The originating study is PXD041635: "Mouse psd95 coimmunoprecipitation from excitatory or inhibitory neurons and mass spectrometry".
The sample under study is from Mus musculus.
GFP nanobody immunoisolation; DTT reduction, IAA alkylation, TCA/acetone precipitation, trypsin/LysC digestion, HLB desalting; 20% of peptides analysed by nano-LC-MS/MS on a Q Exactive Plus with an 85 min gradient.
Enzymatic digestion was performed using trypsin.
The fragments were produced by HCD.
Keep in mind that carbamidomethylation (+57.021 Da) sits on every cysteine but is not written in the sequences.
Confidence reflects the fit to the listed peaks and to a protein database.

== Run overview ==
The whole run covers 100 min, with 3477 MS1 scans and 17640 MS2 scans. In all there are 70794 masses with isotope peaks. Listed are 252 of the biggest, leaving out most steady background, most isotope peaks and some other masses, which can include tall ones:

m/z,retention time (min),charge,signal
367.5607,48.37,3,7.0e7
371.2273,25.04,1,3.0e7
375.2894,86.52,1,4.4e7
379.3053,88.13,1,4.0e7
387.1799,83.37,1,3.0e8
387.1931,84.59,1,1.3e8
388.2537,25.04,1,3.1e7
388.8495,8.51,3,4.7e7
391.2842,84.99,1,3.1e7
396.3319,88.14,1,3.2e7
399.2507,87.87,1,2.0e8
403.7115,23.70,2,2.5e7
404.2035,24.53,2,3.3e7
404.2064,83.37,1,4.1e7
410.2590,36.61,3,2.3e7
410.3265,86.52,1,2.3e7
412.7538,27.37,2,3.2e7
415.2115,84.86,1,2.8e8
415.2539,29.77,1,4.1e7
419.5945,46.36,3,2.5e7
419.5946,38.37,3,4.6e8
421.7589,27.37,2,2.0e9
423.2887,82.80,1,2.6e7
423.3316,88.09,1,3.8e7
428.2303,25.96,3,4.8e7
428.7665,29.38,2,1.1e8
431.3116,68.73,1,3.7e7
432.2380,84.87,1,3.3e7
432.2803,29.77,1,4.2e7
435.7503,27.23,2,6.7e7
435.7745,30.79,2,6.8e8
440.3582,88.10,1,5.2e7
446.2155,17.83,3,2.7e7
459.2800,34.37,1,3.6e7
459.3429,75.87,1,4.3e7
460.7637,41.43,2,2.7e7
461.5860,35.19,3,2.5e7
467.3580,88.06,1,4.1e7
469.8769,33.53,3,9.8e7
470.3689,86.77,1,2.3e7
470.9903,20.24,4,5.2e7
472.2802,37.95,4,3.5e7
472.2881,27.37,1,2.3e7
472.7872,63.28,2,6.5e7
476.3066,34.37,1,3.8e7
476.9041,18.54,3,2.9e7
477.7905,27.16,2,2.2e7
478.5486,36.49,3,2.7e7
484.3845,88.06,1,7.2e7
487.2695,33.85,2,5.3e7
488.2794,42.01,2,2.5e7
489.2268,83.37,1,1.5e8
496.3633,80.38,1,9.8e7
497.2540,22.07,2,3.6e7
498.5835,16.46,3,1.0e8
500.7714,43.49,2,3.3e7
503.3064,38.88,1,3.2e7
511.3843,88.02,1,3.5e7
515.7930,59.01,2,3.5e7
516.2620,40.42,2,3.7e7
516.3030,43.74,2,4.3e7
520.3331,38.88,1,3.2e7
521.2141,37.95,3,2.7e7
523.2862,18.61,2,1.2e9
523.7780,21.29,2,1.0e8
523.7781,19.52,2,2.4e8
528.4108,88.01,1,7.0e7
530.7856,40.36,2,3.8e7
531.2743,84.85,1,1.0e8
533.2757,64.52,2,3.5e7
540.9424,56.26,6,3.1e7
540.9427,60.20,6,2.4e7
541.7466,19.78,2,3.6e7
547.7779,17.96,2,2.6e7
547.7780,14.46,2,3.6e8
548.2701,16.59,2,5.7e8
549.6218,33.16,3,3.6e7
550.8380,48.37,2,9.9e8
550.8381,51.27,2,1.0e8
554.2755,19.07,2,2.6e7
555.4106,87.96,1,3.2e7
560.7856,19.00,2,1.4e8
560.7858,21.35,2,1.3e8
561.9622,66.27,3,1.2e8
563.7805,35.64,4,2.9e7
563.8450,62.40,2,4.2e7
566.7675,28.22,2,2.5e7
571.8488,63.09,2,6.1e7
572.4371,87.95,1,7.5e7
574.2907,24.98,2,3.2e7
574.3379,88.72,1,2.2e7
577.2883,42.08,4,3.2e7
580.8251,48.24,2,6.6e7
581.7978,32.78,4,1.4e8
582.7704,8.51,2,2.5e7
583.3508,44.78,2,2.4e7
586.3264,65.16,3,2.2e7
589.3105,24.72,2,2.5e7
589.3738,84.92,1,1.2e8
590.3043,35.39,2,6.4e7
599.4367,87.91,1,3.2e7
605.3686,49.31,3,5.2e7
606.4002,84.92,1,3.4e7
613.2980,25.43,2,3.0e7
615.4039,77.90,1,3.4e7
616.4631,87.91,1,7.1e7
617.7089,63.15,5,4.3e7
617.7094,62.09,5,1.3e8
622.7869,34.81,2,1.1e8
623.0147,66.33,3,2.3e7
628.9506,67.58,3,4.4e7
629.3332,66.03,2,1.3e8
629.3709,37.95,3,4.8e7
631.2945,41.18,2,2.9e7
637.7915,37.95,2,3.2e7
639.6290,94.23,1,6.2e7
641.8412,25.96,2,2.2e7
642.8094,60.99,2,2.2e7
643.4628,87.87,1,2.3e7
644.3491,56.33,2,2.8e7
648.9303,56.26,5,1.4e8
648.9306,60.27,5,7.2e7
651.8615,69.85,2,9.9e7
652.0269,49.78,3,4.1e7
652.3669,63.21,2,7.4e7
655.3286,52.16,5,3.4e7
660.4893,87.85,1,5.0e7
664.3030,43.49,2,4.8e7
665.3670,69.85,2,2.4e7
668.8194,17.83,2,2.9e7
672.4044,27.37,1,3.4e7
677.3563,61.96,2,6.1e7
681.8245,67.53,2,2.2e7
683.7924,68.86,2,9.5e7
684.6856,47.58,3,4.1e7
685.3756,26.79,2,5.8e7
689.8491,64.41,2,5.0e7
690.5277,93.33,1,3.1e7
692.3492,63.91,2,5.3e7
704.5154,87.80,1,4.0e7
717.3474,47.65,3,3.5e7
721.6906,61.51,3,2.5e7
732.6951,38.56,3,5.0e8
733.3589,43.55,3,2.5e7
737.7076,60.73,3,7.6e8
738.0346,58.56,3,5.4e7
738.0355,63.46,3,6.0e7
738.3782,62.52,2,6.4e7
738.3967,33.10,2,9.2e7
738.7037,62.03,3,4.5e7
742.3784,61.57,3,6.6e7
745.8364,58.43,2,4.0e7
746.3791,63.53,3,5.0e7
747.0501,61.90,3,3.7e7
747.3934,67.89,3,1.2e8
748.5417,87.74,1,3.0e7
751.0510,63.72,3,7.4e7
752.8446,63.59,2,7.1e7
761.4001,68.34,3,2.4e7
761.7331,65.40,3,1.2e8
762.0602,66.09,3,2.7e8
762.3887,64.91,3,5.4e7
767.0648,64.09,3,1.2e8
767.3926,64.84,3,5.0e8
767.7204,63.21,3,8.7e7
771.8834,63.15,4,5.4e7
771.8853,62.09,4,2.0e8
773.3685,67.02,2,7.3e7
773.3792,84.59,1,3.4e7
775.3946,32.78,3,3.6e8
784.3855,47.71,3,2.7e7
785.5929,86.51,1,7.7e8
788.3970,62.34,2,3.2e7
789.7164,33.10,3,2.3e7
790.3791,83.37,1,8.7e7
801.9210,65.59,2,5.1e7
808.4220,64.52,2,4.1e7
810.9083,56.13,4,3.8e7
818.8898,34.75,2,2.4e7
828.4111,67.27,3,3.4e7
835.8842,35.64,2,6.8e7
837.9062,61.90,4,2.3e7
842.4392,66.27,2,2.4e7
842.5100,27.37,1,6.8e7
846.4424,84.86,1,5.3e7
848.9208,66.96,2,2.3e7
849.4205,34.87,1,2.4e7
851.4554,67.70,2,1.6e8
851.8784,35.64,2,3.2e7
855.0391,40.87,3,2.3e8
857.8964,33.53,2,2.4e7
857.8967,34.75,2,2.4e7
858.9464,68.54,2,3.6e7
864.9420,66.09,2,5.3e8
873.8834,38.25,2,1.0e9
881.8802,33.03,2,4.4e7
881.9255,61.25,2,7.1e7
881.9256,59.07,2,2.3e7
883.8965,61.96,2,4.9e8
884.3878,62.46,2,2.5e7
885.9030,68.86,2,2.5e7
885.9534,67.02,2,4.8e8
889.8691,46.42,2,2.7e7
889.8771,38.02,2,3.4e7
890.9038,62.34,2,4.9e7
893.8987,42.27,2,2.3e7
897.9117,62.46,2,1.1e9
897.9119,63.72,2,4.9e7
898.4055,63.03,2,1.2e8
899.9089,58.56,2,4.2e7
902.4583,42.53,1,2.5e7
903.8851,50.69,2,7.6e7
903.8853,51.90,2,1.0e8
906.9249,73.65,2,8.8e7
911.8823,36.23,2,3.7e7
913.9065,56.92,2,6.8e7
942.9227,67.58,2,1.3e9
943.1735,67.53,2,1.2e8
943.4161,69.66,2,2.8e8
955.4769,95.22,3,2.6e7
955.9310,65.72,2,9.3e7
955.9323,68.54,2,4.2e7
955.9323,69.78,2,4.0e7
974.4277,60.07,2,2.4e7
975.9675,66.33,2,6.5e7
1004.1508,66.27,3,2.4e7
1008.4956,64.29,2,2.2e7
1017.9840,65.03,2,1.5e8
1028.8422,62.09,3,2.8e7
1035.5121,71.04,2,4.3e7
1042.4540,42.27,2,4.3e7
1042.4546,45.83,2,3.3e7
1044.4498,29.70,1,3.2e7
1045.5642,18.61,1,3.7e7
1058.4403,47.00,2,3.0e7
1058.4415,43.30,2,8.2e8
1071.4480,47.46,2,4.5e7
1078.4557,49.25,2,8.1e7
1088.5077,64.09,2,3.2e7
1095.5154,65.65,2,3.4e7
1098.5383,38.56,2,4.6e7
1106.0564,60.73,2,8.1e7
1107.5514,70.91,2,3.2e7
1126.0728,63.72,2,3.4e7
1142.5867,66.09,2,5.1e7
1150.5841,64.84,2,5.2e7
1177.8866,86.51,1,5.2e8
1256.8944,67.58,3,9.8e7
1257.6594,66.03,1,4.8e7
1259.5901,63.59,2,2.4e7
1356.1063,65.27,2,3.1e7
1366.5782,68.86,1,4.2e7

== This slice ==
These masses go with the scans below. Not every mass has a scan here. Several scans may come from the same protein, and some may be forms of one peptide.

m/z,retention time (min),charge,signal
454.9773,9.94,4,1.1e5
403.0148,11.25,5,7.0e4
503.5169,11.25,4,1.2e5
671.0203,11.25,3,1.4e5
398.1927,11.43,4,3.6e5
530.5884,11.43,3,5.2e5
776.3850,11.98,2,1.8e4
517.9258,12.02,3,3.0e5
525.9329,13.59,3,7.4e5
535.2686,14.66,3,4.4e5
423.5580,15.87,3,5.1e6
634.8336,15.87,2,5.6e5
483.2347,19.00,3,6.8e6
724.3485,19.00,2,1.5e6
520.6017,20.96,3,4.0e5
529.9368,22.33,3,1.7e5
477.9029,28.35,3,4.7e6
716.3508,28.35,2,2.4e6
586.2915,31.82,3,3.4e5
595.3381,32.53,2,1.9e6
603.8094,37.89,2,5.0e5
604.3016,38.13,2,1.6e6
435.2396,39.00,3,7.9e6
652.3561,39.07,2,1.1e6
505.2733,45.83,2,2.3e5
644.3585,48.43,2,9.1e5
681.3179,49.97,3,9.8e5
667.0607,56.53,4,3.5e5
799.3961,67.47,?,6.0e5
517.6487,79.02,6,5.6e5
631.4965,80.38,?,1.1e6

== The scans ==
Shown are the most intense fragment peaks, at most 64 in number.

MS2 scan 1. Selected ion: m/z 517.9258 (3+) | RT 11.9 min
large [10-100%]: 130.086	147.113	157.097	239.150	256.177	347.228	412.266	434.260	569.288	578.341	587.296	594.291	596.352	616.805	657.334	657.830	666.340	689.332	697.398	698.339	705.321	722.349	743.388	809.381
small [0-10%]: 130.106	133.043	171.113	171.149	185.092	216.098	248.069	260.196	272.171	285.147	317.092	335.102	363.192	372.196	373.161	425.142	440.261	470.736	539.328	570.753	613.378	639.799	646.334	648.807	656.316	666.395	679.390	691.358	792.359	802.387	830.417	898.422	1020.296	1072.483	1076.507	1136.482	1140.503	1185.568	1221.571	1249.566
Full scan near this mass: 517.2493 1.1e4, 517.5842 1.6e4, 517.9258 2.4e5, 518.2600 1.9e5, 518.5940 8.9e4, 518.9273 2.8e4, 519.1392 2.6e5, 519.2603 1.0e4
Proposed peptide: GVVRPSM(+15.99)SQCSSLK
Assignment confidence: 0.99
From: IQ motif and SEC7 domain-containing protein 1 (Iqsec1, Q8R0S2)
Interpreted peaks: 147.113: y1, 260.196: y2, 347.228: y3, 434.260: y4, 594.291: y5, 722.349: y6, 809.381: y7, 1140.503: y10, 570.753: y10++, 648.807: y11++, 698.339: y12++, 157.097: b2, 412.266: b4, 596.352: b6, 743.388: b7, 372.196: b7++, 830.417: b8, 130.086: y1-NH3, 705.321: y6-NH3, 792.359: y7-NH3, 1076.507: y10-CH4SO, 616.805: y11-CH4SO++, 639.799: y11-H2O++, 666.340: y12-CH4SO++, 689.332: y12-H2O++, 578.341: b6-H2O, 679.390: b7-CH4SO, 363.192: b7-H2O++, 470.736: b9-H2O++, 185.092: internal-PS, 216.098: internal-SQ, 248.069: internal-CS, 256.177: internal-VR, 317.092: internal-CSS-H2O, 335.102: internal-CSS, 440.261: internal-VRPS, 133.043: immonium C(cam)

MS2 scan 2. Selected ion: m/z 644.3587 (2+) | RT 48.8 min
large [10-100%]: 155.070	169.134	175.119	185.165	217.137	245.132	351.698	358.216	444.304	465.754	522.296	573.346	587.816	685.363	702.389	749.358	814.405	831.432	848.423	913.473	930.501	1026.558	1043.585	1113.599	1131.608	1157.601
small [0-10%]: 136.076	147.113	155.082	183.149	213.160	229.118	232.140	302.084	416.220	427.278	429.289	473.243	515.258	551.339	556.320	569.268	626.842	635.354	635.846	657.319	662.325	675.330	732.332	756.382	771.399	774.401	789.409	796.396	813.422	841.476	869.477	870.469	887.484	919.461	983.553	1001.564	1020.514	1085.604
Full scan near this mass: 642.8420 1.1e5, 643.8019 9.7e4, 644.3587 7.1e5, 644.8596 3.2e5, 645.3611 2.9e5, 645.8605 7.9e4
Proposed peptide: LMLVEEELRR
Assignment confidence: 0.99
From: Ras/Rap GTPase-activating protein SynGAP (Syngap1, F6SEU4)
Interpreted peaks: 175.119: y1, 444.304: y3, 573.346: y4, 702.389: y5, 351.698: y5++, 831.432: y6, 416.220: y6++, 930.501: y7, 465.754: y7++, 1043.585: y8, 522.296: y8++, 587.816: y9++, 245.132: b2, 358.216: b3, 1113.599: b9, 427.278: y3-NH3, 556.320: y4-NH3, 685.363: y5-NH3, 813.422: y6-H2O, 814.405: y6-NH3, 913.473: y7-NH3, 1026.558: y8-NH3, 1157.601: y9-NH3, 217.137: a2, 1085.604: a9, 635.354: precursor-H2O++, 635.846: precursor-NH3++, 185.165: internal-LV-CO, 213.160: internal-LV, 229.118: internal-VE, 473.243: internal-MLVE

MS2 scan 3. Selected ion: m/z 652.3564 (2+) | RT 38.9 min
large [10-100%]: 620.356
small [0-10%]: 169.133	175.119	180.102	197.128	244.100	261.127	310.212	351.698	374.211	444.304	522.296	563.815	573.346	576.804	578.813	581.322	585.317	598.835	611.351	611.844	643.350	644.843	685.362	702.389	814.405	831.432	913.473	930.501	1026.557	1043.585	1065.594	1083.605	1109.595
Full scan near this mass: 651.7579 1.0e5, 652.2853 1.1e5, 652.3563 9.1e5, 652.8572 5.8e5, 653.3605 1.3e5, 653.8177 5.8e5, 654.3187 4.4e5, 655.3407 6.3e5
Relative to scan 2, the neutral mass is about 16.00 Da heavier. The peaks in common include that scan's y3, y4, y5, y5++, y6, y7, y8 and y8++. Moved by the same mass: scan 2's b2 to 261.127, b3 to 374.211.
Proposed peptide: LM(+15.99)LVEEELRR
Assignment confidence: 0.99
From: Ras/Rap GTPase-activating protein SynGAP (Syngap1, F6SEU4)
Interpreted peaks: 175.119: y1, 444.304: y3, 573.346: y4, 702.389: y5, 351.698: y5++, 831.432: y6, 930.501: y7, 1043.585: y8, 522.296: y8++, 261.127: b2, 374.211: b3, 685.362: y5-NH3, 814.405: y6-NH3, 913.473: y7-NH3, 1026.557: y8-NH3, 197.128: b2-CH4SO, 310.212: b3-CH4SO, 1065.594: b9-CH4SO, 620.356: precursor-CH4SO++, 643.350: precursor-H2O++

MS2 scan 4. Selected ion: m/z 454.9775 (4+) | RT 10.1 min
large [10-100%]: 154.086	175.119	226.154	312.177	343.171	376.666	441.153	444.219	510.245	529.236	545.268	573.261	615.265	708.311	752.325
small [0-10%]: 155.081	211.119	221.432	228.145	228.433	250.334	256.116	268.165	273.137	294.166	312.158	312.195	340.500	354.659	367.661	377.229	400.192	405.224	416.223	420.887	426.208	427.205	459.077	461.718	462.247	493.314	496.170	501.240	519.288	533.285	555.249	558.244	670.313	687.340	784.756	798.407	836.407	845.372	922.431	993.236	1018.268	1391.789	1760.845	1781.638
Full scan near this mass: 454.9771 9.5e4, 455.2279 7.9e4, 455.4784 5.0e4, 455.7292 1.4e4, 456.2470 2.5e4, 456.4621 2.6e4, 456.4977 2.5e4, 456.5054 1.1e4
Proposed peptide: ARDTEPKPGLHGMDHR
Assignment confidence: 0.99
From: IQ motif and SEC7 domain-containing protein 1 (Iqsec1, Q8R0S2)
Interpreted peaks: 175.119: y1, 312.177: y2, 427.205: y3, 558.244: y4, 615.265: y5, 752.325: y6, 376.666: y6++, 922.431: y8, 461.718: y8++, 510.245: y9++, 340.500: y9+++, 687.340: y12++, 228.145: b2, 343.171: b3, 444.219: b4, 573.261: b5, 670.313: b6, 798.407: b7, 533.285: b10++, 294.166: y2-H2O, 367.661: y6-H2O++, 501.240: y9-H2O++, 211.119: b2-NH3, 426.208: b4-H2O, 555.249: b5-H2O, 416.223: a4, 545.268: a5, 155.081: internal-PG, 226.154: internal-PK, 268.165: internal-PGL, 405.224: internal-PGLH, 441.153: internal-HGMD, 462.247: internal-PGLHG, 493.314: internal-PKPGL

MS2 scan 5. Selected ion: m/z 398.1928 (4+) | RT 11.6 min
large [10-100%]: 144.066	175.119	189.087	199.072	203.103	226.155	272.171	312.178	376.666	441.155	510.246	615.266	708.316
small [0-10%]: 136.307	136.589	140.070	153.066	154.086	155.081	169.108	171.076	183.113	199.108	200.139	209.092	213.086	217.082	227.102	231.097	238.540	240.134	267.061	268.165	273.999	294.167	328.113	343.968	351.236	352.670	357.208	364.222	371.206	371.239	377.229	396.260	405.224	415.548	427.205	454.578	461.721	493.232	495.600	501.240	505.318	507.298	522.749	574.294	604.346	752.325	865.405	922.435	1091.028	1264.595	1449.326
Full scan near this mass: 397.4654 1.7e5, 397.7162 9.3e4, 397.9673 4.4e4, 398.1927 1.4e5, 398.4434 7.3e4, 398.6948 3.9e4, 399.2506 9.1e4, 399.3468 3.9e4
Against scan 4, this peptide measures about 227.14 Da lighter. Recurring here: scan 4's y2, y3, y5, y6, y6++, y8, y8++ and y9++. Moved by the same mass: that scan's b4 to 217.082 (b2 here).
Proposed peptide: DTEPKPGLHGMDHR
Assignment confidence: 0.99
From: IQ motif and SEC7 domain-containing protein 1 (Iqsec1, Q8R0S2)
Interpreted peaks: 175.119: y1, 312.178: y2, 427.205: y3, 615.266: y5, 752.325: y6, 376.666: y6++, 865.405: y7, 922.435: y8, 461.721: y8++, 510.246: y9++, 574.294: y10++, 415.548: y11+++, 217.082: b2, 708.316: b13++, 294.167: y2-H2O, 501.240: y9-H2O++, 199.072: b2-H2O, 328.113: b3-H2O, 189.087: a2, 155.081: internal-PG, 199.108: internal-EP-CO, 203.103: internal-TE-CO, 209.092: internal-EP-H2O, 213.086: internal-TE-H2O, 226.155: internal-PK, 227.102: internal-EP, 231.097: internal-TE, 268.165: internal-PGL, 396.260: internal-KPGL, 405.224: internal-PGLH, 441.155: internal-HGMD

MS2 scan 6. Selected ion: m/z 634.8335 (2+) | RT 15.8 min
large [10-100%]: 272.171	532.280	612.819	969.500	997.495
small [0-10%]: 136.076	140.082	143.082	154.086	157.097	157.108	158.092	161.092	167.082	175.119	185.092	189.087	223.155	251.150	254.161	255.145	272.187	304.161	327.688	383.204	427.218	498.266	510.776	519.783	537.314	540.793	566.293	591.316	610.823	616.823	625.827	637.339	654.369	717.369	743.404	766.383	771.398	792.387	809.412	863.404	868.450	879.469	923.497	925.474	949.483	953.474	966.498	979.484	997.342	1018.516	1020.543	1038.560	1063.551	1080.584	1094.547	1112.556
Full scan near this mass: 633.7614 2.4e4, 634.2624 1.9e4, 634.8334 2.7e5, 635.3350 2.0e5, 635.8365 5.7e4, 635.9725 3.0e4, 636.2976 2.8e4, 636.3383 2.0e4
Proposed peptide: STPSLERPEPR
Assignment confidence: 0.99
From: IQ motif and SEC7 domain-containing protein 1 (Iqsec1, Q8R0S2)
Interpreted peaks: 175.119: y1, 272.171: y2, 498.266: y4, 654.369: y5, 327.688: y5++, 1080.584: y9, 540.793: y9++, 591.316: y10++, 189.087: b2, 771.398: b7, 868.450: b8, 997.495: b9, 1094.547: b10, 157.108: y1-H2O, 158.092: y1-NH3, 254.161: y2-H2O, 255.145: y2-NH3, 383.204: y3-H2O, 637.339: y5-NH3, 766.383: y6-NH3, 879.469: y7-NH3, 966.498: y8-NH3, 1063.551: y9-NH3, 532.280: y9-NH3++, 979.484: b9-H2O, 161.092: a2, 743.404: a7, 969.500: a9, 625.827: precursor-H2O++, 157.097: internal-PS-CO, 167.082: internal-PS-H2O, 185.092: internal-PS, 427.218: internal-PSLE

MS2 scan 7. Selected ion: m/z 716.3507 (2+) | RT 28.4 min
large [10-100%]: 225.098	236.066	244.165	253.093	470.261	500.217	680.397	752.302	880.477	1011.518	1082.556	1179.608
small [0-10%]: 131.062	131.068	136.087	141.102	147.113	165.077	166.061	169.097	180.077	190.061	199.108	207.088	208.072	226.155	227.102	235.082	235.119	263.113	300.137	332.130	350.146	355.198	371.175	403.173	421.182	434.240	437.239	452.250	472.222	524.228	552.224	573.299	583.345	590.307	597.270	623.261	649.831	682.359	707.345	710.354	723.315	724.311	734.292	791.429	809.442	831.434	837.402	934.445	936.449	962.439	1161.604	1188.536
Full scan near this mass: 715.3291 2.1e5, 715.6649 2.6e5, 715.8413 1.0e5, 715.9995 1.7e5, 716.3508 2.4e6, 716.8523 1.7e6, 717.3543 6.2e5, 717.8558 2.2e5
Proposed peptide: DHPAMAEPLPEPK
Assignment confidence: 0.99
From: Ras/Rap GTPase-activating protein SynGAP (Syngap1, F6SEU4)
Interpreted peaks: 147.113: y1, 244.165: y2, 470.261: y4, 583.345: y5, 680.397: y6, 809.442: y7, 880.477: y8, 1011.518: y9, 1082.556: y10, 1179.608: y11, 590.307: y11++, 253.093: b2, 350.146: b3, 421.182: b4, 552.224: b5, 623.261: b6, 752.302: b7, 962.439: b9, 1188.536: b11, 226.155: y2-H2O, 355.198: y3-H2O, 452.250: y4-H2O, 791.429: y7-H2O, 1161.604: y11-H2O, 649.831: y12-H2O++, 235.082: b2-H2O, 403.173: b4-H2O, 734.292: b7-H2O, 225.098: a2, 524.228: a5, 724.311: a7, 934.445: a9, 707.345: precursor-H2O++, 141.102: internal-PA-CO, 169.097: internal-PA, 199.108: internal-EP-CO, 227.102: internal-EP, 235.119: internal-HP, 300.137: internal-PAM, 332.130: internal-MAE, 371.175: internal-PAMA, 437.239: internal-EPLP, 500.217: internal-PAMAE, 597.270: internal-PAMAEP

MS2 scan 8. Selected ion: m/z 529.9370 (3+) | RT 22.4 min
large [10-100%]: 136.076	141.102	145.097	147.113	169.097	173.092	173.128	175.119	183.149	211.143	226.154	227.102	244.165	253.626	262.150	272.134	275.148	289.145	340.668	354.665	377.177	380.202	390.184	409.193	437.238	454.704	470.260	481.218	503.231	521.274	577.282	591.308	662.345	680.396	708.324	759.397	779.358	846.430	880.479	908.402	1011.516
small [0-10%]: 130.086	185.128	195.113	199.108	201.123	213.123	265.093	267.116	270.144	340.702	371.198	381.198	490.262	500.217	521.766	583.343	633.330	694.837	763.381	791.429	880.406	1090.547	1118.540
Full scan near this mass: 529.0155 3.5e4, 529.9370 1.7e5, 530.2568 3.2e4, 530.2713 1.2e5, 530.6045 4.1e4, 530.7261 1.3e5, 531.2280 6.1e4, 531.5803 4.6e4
Against scan 7, this peptide measures about 156.10 Da heavier. Shared peaks include scan 7's y1, y2, y4, y5, y6, y8 and y9. Moved by the same mass: that scan's b2 to 409.193 (b3 here), b4 to 577.282 (b5 here), b5 to 708.324 (b6 here), b6 to 779.358 (b7 here), b7 to 908.402 (b8 here).
Proposed peptide: RDHPAMAEPLPEPK
Assignment confidence: 0.99
From: Ras/Rap GTPase-activating protein SynGAP (Syngap1, F6SEU4)
Interpreted peaks: 147.113: y1, 244.165: y2, 470.260: y4, 583.343: y5, 680.396: y6, 340.702: y6++, 880.479: y8, 1011.516: y9, 272.134: b2, 409.193: b3, 253.626: b4++, 577.282: b5, 289.145: b5++, 708.324: b6, 354.665: b6++, 779.358: b7, 390.184: b7++, 908.402: b8, 454.704: b8++, 503.231: b9++, 1118.540: b10, 130.086: y1-NH3, 226.154: y2-H2O, 791.429: y7-H2O, 381.198: a3, 880.406: a8, 1090.547: a10, 141.102: internal-PA-CO, 169.097: internal-PA, 183.149: internal-PL-CO, 199.108: internal-EP-CO, 211.143: internal-PL, 227.102: internal-EP, 437.238: internal-EPLP, 500.217: internal-PAMAE

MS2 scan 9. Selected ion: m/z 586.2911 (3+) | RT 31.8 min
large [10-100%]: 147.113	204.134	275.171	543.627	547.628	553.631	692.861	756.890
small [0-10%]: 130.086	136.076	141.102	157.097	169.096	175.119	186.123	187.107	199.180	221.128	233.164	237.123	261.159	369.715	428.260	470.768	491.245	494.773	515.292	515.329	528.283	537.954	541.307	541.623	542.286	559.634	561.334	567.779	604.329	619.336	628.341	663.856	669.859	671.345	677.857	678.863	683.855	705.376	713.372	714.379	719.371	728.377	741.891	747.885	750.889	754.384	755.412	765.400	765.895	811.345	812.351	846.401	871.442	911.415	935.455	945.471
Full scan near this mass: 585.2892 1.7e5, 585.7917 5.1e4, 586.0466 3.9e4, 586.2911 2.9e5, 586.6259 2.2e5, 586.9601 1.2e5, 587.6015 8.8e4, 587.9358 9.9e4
Proposed peptide: RSALSSS(+79.97)LRDLSEAGK
Assignment confidence: 0.60
Close rivals: RSALSS(+79.97)SLRDLSEAGK (confidence 0.35)
The site of the modification is ambiguous.
From: IQ motif and SEC7 domain-containing protein 1 (Iqsec1, Q8R0S2)
Interpreted peaks under the best match: 147.113: y1, 204.134: y2, 275.171: y3, 491.245: y5, 604.329: y6, 494.773: y9++, 428.260: b4, 515.292: b5, 130.086: y1-NH3, 186.123: y2-H2O, 187.107: y2-NH3, 237.123: y5-H2O++, 671.345: b7-H3PO4, 470.768: b9-H3PO4++, 528.283: b10-H3PO4++, 628.341: b12-H3PO4++, 692.861: b13-H3PO4++, 728.377: b14-H3PO4++, 756.890: b15-H3PO4++, 553.631: precursor-H3PO4+++

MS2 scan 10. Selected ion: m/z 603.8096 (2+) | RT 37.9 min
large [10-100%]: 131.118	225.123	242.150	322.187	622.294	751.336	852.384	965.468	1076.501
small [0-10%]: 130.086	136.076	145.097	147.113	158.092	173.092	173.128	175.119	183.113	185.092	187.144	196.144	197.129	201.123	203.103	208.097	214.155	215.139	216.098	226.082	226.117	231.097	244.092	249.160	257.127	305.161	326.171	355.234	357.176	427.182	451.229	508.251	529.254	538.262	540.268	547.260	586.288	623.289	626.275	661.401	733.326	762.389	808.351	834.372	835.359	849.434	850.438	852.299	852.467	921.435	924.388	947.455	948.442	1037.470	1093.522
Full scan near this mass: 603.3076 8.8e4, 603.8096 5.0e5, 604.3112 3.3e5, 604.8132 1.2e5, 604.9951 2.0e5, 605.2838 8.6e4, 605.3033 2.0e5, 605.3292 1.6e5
Proposed peptide: LQITENGEFR
Assignment confidence: 0.99
From: Ras/Rap GTPase-activating protein SynGAP (Syngap1, F6SEU4) (or a close relative)
Interpreted peaks: 175.119: y1, 322.187: y2, 451.229: y3, 508.251: y4, 622.294: y5, 751.336: y6, 852.384: y7, 965.468: y8, 1093.522: y9, 242.150: b2, 355.234: b3, 158.092: y1-NH3, 305.161: y2-NH3, 733.326: y6-H2O, 834.372: y7-H2O, 835.359: y7-NH3, 947.455: y8-H2O, 948.442: y8-NH3, 1076.501: y9-NH3, 538.262: y9-H2O++, 225.123: b2-NH3, 214.155: a2, 187.144: internal-IT-CO, 197.129: internal-IT-H2O, 203.103: internal-TE-CO, 215.139: internal-IT, 216.098: internal-EN-CO, 226.082: internal-EN-H2O, 231.097: internal-TE, 244.092: internal-EN

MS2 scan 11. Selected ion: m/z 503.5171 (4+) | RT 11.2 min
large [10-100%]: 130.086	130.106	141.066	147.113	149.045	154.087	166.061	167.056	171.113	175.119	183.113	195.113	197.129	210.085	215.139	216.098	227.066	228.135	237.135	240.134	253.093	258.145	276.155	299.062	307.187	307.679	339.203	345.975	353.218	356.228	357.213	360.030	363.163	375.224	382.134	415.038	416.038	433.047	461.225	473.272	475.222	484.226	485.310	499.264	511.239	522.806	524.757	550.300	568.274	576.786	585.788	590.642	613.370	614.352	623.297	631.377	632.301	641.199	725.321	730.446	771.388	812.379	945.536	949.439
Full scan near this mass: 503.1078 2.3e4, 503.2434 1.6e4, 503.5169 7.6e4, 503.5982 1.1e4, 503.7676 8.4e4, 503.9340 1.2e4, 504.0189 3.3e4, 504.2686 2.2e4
Proposed peptide: ELKTNEDHVSQVQKVEK
Assignment confidence: 0.90
From: IQ motif and SEC7 domain-containing protein 1 (Iqsec1, Q8R0S2)
Interpreted peaks: 147.113: y1, 276.155: y2, 375.224: y3, 631.377: y5, 730.446: y6, 945.536: y8, 473.272: y8++, 522.806: y9++, 484.226: b8++, 130.086: y1-NH3, 258.145: y2-H2O, 357.213: y3-H2O, 485.310: y4-H2O, 613.370: y5-H2O, 614.352: y5-NH3, 307.187: y5-H2O++, 307.679: y5-NH3++, 353.218: b3-H2O, 812.379: b7-H2O, 949.439: b8-H2O, 475.222: b8-H2O++, 524.757: b9-H2O++, 568.274: b10-H2O++, 632.301: b11-H2O++, 215.139: a2, 499.264: precursor-NH3++++, 216.098: internal-TN, 228.135: internal-QV, 237.135: internal-HV, 253.093: internal-DH, 356.228: internal-VQK, 382.134: internal-EDH

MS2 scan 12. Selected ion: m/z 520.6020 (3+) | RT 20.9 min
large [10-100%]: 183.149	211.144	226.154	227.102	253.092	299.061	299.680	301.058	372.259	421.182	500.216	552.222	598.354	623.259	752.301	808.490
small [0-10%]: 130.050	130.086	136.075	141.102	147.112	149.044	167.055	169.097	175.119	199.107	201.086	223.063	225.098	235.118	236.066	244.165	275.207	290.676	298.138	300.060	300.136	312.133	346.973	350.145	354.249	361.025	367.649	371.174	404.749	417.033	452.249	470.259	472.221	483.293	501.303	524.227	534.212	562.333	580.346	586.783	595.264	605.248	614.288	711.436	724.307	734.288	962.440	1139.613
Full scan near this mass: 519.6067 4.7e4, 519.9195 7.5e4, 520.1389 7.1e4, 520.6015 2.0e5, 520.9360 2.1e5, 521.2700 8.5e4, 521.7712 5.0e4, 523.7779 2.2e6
Relative to scan 7, the neutral mass is about 128.10 Da heavier. Shared peaks include scan 7's b2, b3, b4, b5, b6, b7, b9 and y1. Shifted by that mass: that scan's y2 to 372.259 (y3 here), y4 to 598.354 (y5 here), y5 to 711.436 (y6 here), y6 to 808.490 (y7 here), y9 to 1139.613 (y10 here).
Proposed peptide: DHPAMAEPLPEPKK
Assignment confidence: 0.99
From: Ras/Rap GTPase-activating protein SynGAP (Syngap1, F6SEU4)
Interpreted peaks: 147.112: y1, 275.207: y2, 372.259: y3, 501.303: y4, 598.354: y5, 299.680: y5++, 711.436: y6, 808.490: y7, 404.749: y7++, 1139.613: y10, 253.092: b2, 350.145: b3, 421.182: b4, 552.222: b5, 623.259: b6, 312.133: b6++, 752.301: b7, 962.440: b9, 130.086: y1-NH3, 354.249: y3-H2O, 483.293: y4-H2O, 580.346: y5-H2O, 290.676: y5-H2O++, 534.212: b5-H2O, 605.248: b6-H2O, 734.288: b7-H2O, 367.649: b7-H2O++, 225.098: a2, 524.227: a5, 595.264: a6, 724.307: a7, 141.102: internal-PA-CO, 169.097: internal-PA, 183.149: internal-PL-CO, 199.107: internal-EP-CO, 201.086: internal-AE, 211.144: internal-PL, 226.154: internal-PK, 227.102: internal-EP, 235.118: internal-HP, 298.138: internal-AEP, 300.136: internal-PAM, 371.174: internal-PAMA, 452.249: internal-PEPK, 500.216: internal-PAMAE

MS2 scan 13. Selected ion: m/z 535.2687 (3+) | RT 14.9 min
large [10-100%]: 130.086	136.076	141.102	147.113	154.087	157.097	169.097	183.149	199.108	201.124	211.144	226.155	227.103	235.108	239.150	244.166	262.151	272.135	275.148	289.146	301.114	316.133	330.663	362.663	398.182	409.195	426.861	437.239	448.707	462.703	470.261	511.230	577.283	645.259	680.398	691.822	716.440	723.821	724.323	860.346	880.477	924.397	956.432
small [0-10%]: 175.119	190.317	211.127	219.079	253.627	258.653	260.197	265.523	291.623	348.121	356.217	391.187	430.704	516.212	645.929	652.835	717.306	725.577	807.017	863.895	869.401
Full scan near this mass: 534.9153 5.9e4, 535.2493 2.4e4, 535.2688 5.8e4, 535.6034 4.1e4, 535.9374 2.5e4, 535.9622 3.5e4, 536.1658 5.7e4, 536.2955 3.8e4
Against scan 8, this peptide measures about 16.00 Da heavier. The peaks in common include that scan's b4++, b5, b5++, y1, y2, y4, y6 and y8. Shifted by that mass, divided by the ion's charge: that scan's b6 to 724.323, b6++ to 362.663, b7++ to 398.182, b8 to 924.397, b8++ to 462.703.
Proposed peptide: RDHPAM(+15.99)AEPLPEPK
Assignment confidence: 0.99
From: Ras/Rap GTPase-activating protein SynGAP (Syngap1, F6SEU4)
Interpreted peaks: 147.113: y1, 244.166: y2, 470.261: y4, 680.398: y6, 880.477: y8, 272.135: b2, 409.195: b3, 253.627: b4++, 577.283: b5, 289.146: b5++, 724.323: b6, 362.663: b6++, 398.182: b7++, 924.397: b8, 462.703: b8++, 511.230: b9++, 130.086: y1-NH3, 226.155: y2-H2O, 391.187: b3-H2O, 141.102: internal-PA-CO, 169.097: internal-PA, 183.149: internal-PL-CO, 199.108: internal-EP-CO, 211.144: internal-PL, 219.079: internal-AM(+15.99), 227.103: internal-EP, 316.133: internal-PAM(+15.99), 348.121: internal-M(+15.99)AE, 437.239: internal-EPLP, 516.212: internal-PAM(+15.99)AE

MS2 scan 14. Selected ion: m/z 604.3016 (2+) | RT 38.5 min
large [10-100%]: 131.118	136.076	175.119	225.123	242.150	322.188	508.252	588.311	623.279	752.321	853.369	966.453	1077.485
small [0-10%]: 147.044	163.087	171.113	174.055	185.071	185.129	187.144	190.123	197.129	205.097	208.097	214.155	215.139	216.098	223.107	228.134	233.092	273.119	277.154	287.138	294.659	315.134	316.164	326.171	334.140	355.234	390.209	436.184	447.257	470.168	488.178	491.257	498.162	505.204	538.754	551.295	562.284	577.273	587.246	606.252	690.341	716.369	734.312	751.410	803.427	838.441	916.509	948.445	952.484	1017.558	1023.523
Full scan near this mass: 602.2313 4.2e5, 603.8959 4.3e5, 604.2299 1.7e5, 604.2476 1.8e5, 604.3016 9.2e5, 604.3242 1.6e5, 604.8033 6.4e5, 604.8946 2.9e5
Compared with scan 10, the neutral mass is about 0.98 Da heavier. Shared peaks include scan 10's b2, b3, y1, y2 and y4. Moved by the same mass: scan 10's y5 to 623.279, y6 to 752.321, y7 to 853.369, y8 to 966.453.
Proposed peptide: LQITEN(+0.98)GEFR
Assignment confidence: 0.99
From: Ras/Rap GTPase-activating protein SynGAP (Syngap1, F6SEU4) (or a close relative)
Interpreted peaks: 175.119: y1, 322.188: y2, 508.252: y4, 623.279: y5, 752.321: y6, 853.369: y7, 966.453: y8, 242.150: b2, 355.234: b3, 606.252: y5-NH3, 734.312: y6-H2O, 948.445: y8-H2O, 1077.485: y9-NH3, 538.754: y9-H2O++, 225.123: b2-NH3, 214.155: a2, 187.144: internal-IT-CO, 197.129: internal-IT-H2O, 215.139: internal-IT, 334.140: internal-GEF

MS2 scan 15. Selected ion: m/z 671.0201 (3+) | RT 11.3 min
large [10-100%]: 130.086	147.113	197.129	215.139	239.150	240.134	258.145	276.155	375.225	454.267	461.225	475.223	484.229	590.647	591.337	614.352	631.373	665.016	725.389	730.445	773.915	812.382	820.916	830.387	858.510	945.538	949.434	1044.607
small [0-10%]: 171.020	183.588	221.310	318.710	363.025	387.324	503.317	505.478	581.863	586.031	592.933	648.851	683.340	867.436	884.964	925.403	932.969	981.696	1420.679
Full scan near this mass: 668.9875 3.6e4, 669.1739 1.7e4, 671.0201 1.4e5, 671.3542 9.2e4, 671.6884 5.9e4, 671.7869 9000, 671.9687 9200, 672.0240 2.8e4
The same neutral mass as scan 11, in a different charge state and at about the same time. Shared peaks include scan 11's b8++, y1, y2, y3, y5, y6 and y8.
Proposed peptide: ELKTNEDHVSQVQKVEK
Assignment confidence: 0.99
From: IQ motif and SEC7 domain-containing protein 1 (Iqsec1, Q8R0S2)
Interpreted peaks: 147.113: y1, 276.155: y2, 375.225: y3, 503.317: y4, 631.373: y5, 730.445: y6, 858.510: y7, 945.538: y8, 1044.607: y9, 591.337: y10++, 648.851: y11++, 820.916: y14++, 884.964: y15++, 830.387: b7, 484.229: b8++, 932.969: b16++, 130.086: y1-NH3, 258.145: y2-H2O, 614.352: y5-NH3, 454.267: b4-H2O, 812.382: b7-H2O, 949.434: b8-H2O, 475.223: b8-H2O++, 215.139: a2, 665.016: precursor-H2O+++

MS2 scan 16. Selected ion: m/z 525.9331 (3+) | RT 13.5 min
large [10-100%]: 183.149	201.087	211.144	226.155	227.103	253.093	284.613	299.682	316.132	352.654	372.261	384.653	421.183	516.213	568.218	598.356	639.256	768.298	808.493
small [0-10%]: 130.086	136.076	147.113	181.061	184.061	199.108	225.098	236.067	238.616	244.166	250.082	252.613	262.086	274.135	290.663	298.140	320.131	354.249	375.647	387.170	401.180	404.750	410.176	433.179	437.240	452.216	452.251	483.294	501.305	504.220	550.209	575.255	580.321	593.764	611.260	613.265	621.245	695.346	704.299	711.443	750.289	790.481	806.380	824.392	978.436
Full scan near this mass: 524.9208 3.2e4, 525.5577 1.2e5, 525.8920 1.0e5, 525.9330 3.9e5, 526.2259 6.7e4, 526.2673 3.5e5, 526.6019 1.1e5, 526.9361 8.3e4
Relative to scan 12, this peptide measures about 15.99 Da heavier. The peaks in common include that scan's y1, y3, y4, y5, y5++, y6, y7 and y7++. Shifted by that mass, divided by the ion's charge: scan 12's b5 to 568.218, b6 to 639.256, b6++ to 320.131, b7 to 768.298, b9 to 978.436.
Proposed peptide: DHPAM(+15.99)AEPLPEPKK
Assignment confidence: 0.99
From: Ras/Rap GTPase-activating protein SynGAP (Syngap1, F6SEU4)
Interpreted peaks: 147.113: y1, 372.261: y3, 501.305: y4, 598.356: y5, 299.682: y5++, 711.443: y6, 808.493: y7, 404.750: y7++, 253.093: b2, 421.183: b4, 568.218: b5, 284.613: b5++, 639.256: b6, 320.131: b6++, 768.298: b7, 384.653: b7++, 433.179: b8++, 978.436: b9, 130.086: y1-NH3, 354.249: y3-H2O, 483.294: y4-H2O, 790.481: y7-H2O, 504.220: b5-CH4SO, 550.209: b5-H2O, 575.255: b6-CH4SO, 621.245: b6-H2O, 704.299: b7-CH4SO, 750.289: b7-H2O, 375.647: b7-H2O++, 593.764: b11-H2O++, 225.098: a2, 611.260: a6, 183.149: internal-PL-CO, 199.108: internal-EP-CO, 201.087: internal-AE, 211.144: internal-PL, 226.155: internal-PK, 227.103: internal-EP, 298.140: internal-AEP, 316.132: internal-PAM(+15.99), 387.170: internal-PAM(+15.99)A, 437.240: internal-EPLP, 452.251: internal-PEPK, 516.213: internal-PAM(+15.99)AE, 613.265: internal-PAM(+15.99)AEP

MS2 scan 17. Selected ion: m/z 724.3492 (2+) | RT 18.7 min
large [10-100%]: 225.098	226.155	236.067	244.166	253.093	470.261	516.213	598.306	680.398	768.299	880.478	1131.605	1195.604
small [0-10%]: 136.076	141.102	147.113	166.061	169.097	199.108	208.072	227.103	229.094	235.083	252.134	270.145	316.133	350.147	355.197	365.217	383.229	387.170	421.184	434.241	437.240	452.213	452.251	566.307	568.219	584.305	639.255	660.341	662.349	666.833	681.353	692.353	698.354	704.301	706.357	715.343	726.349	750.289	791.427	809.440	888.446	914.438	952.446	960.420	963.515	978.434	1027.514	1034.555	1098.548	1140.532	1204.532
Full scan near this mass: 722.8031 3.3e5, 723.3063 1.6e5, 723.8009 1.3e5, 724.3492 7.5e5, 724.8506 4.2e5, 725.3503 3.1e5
Compared with scan 7, the neutral mass is about 16.00 Da heavier. Recurring here: that scan's b3, b4, y1, y2, y4, y6, y7 and y8. Shifted by that mass: scan 7's b5 to 568.219, b6 to 639.255, b7 to 768.299, b9 to 978.434, b11 to 1204.532.
Proposed peptide: DHPAM(+15.99)AEPLPEPK
Assignment confidence: 0.99
From: Ras/Rap GTPase-activating protein SynGAP (Syngap1, F6SEU4)
Interpreted peaks: 147.113: y1, 244.166: y2, 470.261: y4, 680.398: y6, 809.440: y7, 880.478: y8, 1027.514: y9, 1098.548: y10, 1195.604: y11, 598.306: y11++, 666.833: y12++, 253.093: b2, 350.147: b3, 421.184: b4, 568.219: b5, 639.255: b6, 768.299: b7, 978.434: b9, 1204.532: b11, 226.155: y2-H2O, 355.197: y3-H2O, 452.251: y4-H2O, 791.427: y7-H2O, 963.515: y9-CH4SO, 1034.555: y10-CH4SO, 1131.605: y11-CH4SO, 566.307: y11-CH4SO++, 235.083: b2-H2O, 704.301: b7-CH4SO, 750.289: b7-H2O, 914.438: b9-CH4SO, 960.420: b9-H2O, 1140.532: b11-CH4SO, 225.098: a2, 692.353: precursor-CH4SO++, 715.343: precursor-H2O++, 141.102: internal-PA-CO, 169.097: internal-PA, 199.108: internal-EP-CO, 227.103: internal-EP, 316.133: internal-PAM(+15.99), 387.170: internal-PAM(+15.99)A, 437.240: internal-EPLP, 516.213: internal-PAM(+15.99)AE

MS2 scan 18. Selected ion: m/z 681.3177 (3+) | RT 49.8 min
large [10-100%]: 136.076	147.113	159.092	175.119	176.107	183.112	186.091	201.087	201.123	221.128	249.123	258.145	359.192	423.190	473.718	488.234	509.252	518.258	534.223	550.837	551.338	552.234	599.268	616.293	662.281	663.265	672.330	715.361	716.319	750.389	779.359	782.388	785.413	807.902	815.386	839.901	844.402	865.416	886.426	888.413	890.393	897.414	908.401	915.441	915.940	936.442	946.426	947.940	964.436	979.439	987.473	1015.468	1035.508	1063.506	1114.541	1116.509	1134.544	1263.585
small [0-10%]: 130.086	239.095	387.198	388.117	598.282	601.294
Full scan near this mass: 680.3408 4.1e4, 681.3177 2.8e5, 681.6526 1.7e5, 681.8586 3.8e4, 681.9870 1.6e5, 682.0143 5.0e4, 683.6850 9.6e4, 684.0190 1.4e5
Proposed peptide: FTDDLRESVAEVQEM(+15.99)EK
Assignment confidence: 0.99
From: IQ motif and SEC7 domain-containing protein 1 (Iqsec1, Q8R0S2)
Interpreted peaks: 147.113: y1, 423.190: y3, 552.234: y4, 779.359: y6, 908.401: y7, 979.439: y8, 782.388: y13++, 839.901: y14++, 897.414: y15++, 947.940: y16++, 249.123: b2, 964.436: b8, 1063.506: b9, 1134.544: b10, 1263.585: b11, 130.086: y1-NH3, 258.145: y2-H2O, 359.192: y3-CH4SO, 488.234: y4-CH4SO, 534.223: y4-H2O, 616.293: y5-CH4SO, 662.281: y5-H2O, 663.265: y5-NH3, 715.361: y6-CH4SO, 844.402: y7-CH4SO, 890.393: y7-H2O, 915.441: y8-CH4SO, 750.389: y13-CH4SO++, 807.902: y14-CH4SO++, 865.416: y15-CH4SO++, 888.413: y15-H2O++, 915.940: y16-CH4SO++, 946.426: b8-H2O, 473.718: b8-H2O++, 221.128: a2, 936.442: a8, 1035.508: a9, 201.087: internal-AE

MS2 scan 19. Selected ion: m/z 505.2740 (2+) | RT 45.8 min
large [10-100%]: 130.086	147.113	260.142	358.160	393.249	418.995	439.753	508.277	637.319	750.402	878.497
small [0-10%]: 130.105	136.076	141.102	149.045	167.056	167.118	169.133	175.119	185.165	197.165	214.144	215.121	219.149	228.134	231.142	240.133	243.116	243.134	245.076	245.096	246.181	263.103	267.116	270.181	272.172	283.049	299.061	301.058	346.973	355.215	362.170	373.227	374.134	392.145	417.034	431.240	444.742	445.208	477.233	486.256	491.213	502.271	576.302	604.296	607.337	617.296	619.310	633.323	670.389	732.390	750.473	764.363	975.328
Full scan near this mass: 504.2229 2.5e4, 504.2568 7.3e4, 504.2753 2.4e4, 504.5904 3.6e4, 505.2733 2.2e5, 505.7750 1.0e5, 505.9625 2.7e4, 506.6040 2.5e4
Proposed peptide: MKLEDFVK
Assignment confidence: 0.99
From: IQ motif and SEC7 domain-containing protein 1 (Iqsec1, Q8R0S2)
Interpreted peaks: 147.113: y1, 246.181: y2, 393.249: y3, 508.277: y4, 637.319: y5, 750.402: y6, 878.497: y7, 439.753: y7++, 260.142: b2, 373.227: b3, 502.271: b4, 617.296: b5, 764.363: b6, 130.086: y1-NH3, 619.310: y5-H2O, 732.390: y6-H2O, 431.240: y7-NH3++, 243.116: b2-NH3, 355.215: b3-H2O, 243.134: internal-LE, 245.076: internal-ED, 263.103: internal-DF, 358.160: internal-LED, 362.170: internal-DFV, 374.134: internal-EDF-H2O, 392.145: internal-EDF, 486.256: internal-KLED, 491.213: internal-EDFV

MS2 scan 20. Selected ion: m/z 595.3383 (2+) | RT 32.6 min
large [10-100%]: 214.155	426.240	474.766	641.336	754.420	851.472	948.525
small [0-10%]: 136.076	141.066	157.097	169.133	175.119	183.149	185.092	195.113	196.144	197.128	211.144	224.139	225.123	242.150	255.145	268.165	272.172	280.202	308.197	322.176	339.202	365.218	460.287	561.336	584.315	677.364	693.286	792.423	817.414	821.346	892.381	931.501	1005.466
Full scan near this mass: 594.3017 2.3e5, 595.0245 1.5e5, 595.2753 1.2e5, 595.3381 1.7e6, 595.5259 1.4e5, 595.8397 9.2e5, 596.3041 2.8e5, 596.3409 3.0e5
Proposed peptide: QLPPLGPTNPR
Assignment confidence: 0.99
From: Ras/Rap GTPase-activating protein SynGAP (Syngap1, F6SEU4)
Interpreted peaks: 175.119: y1, 272.172: y2, 584.315: y5, 641.336: y6, 754.420: y7, 851.472: y8, 426.240: y8++, 948.525: y9, 474.766: y9++, 242.150: b2, 339.202: b3, 255.145: y2-NH3, 931.501: y9-NH3, 224.139: b2-H2O, 225.123: b2-NH3, 322.176: b3-NH3, 214.155: a2, 183.149: internal-LP-CO, 195.113: internal-PP, 211.144: internal-LP, 268.165: internal-PLG, 308.197: internal-LPP, 365.218: internal-PPLG

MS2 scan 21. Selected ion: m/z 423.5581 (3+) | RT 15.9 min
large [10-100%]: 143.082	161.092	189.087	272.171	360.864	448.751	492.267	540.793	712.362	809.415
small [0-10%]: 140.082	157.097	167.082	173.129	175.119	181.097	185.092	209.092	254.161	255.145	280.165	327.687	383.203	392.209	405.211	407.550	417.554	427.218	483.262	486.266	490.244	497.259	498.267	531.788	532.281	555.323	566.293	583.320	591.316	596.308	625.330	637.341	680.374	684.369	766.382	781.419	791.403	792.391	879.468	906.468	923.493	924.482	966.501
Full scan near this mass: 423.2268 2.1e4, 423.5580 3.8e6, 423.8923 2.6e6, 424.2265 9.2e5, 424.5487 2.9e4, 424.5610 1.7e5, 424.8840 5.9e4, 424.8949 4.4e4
The same neutral mass as scan 6, in a different charge state and at about the same time. Shared peaks include scan 6's b2, y1, y2, y4, y5++, y9++ and y10++.
Proposed peptide: STPSLERPEPR
Assignment confidence: 0.99
From: IQ motif and SEC7 domain-containing protein 1 (Iqsec1, Q8R0S2)
Interpreted peaks: 175.119: y1, 272.171: y2, 498.267: y4, 327.687: y5++, 392.209: y6++, 448.751: y7++, 492.267: y8++, 540.793: y9++, 360.864: y9+++, 591.316: y10++, 189.087: b2, 254.161: y2-H2O, 255.145: y2-NH3, 383.203: y3-H2O, 637.341: y5-NH3, 766.382: y6-NH3, 879.468: y7-NH3, 966.501: y8-NH3, 483.262: y8-H2O++, 531.788: y9-H2O++, 532.281: y9-NH3++, 490.244: b9-H2O++, 161.092: a2, 417.554: precursor-H2O+++, 157.097: internal-PS-CO, 167.082: internal-PS-H2O, 185.092: internal-PS, 427.218: internal-PSLE, 486.266: internal-SLER, 583.320: internal-PSLER, 680.374: internal-PSLERP

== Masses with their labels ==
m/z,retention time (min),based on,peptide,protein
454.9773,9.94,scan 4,ARDTEPKPGLHGMDHR,Iqsec1
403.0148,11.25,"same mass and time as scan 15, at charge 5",ELKTNEDHVSQVQKVEK,Iqsec1
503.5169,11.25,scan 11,ELKTNEDHVSQVQKVEK,Iqsec1
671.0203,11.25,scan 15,ELKTNEDHVSQVQKVEK,Iqsec1
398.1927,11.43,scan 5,DTEPKPGLHGMDHR,Iqsec1
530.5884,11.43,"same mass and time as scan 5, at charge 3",DTEPKPGLHGMDHR,Iqsec1
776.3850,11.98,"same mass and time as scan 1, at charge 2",GVVRPSM(+15.99)SQCSSLK,Iqsec1
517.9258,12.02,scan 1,GVVRPSM(+15.99)SQCSSLK,Iqsec1
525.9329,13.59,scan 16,DHPAM(+15.99)AEPLPEPKK,Syngap1
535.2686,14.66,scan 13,RDHPAM(+15.99)AEPLPEPK,Syngap1
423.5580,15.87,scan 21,STPSLERPEPR,Iqsec1
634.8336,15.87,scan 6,STPSLERPEPR,Iqsec1
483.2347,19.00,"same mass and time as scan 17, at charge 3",DHPAM(+15.99)AEPLPEPK,Syngap1
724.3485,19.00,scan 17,DHPAM(+15.99)AEPLPEPK,Syngap1
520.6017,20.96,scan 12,DHPAMAEPLPEPKK,Syngap1
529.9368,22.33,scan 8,RDHPAMAEPLPEPK,Syngap1
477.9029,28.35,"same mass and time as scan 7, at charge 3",DHPAMAEPLPEPK,Syngap1
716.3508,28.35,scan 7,DHPAMAEPLPEPK,Syngap1
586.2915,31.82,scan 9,RSALSSS(+79.97)LRDLSEAGK (site uncertain),Iqsec1
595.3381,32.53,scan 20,QLPPLGPTNPR,Syngap1
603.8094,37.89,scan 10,LQITENGEFR,Syngap1 (or a close relative)
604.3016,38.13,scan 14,LQITEN(+0.98)GEFR,Syngap1 (or a close relative)
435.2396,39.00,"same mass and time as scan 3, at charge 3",LM(+15.99)LVEEELRR,Syngap1
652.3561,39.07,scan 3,LM(+15.99)LVEEELRR,Syngap1
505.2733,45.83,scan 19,MKLEDFVK,Iqsec1
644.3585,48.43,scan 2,LMLVEEELRR,Syngap1
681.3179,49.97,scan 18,FTDDLRESVAEVQEM(+15.99)EK,Iqsec1
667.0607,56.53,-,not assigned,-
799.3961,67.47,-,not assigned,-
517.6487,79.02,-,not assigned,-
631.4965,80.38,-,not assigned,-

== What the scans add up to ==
- Scans 1, 4, 5, 6, 9, 11, 15, 18, 19 and 21: 8 peptides of IQ motif and SEC7 domain-containing protein 1 (Iqsec1, Q8R0S2). These scans cover residues 274-289, 359-369, 675-682, 709-725, 851-867, 879-892 and 917-932 of its 961 residues.
- Scans 2, 3, 7, 8, 10, 12, 13, 14, 16, 17 and 20: 6 peptides of Ras/Rap GTPase-activating protein SynGAP (Syngap1, F6SEU4). These scans cover residues 1263-1286, 1295-1305 and 1326-1335 of its 1340 residues. 1 of the peptides could also come from a close relative.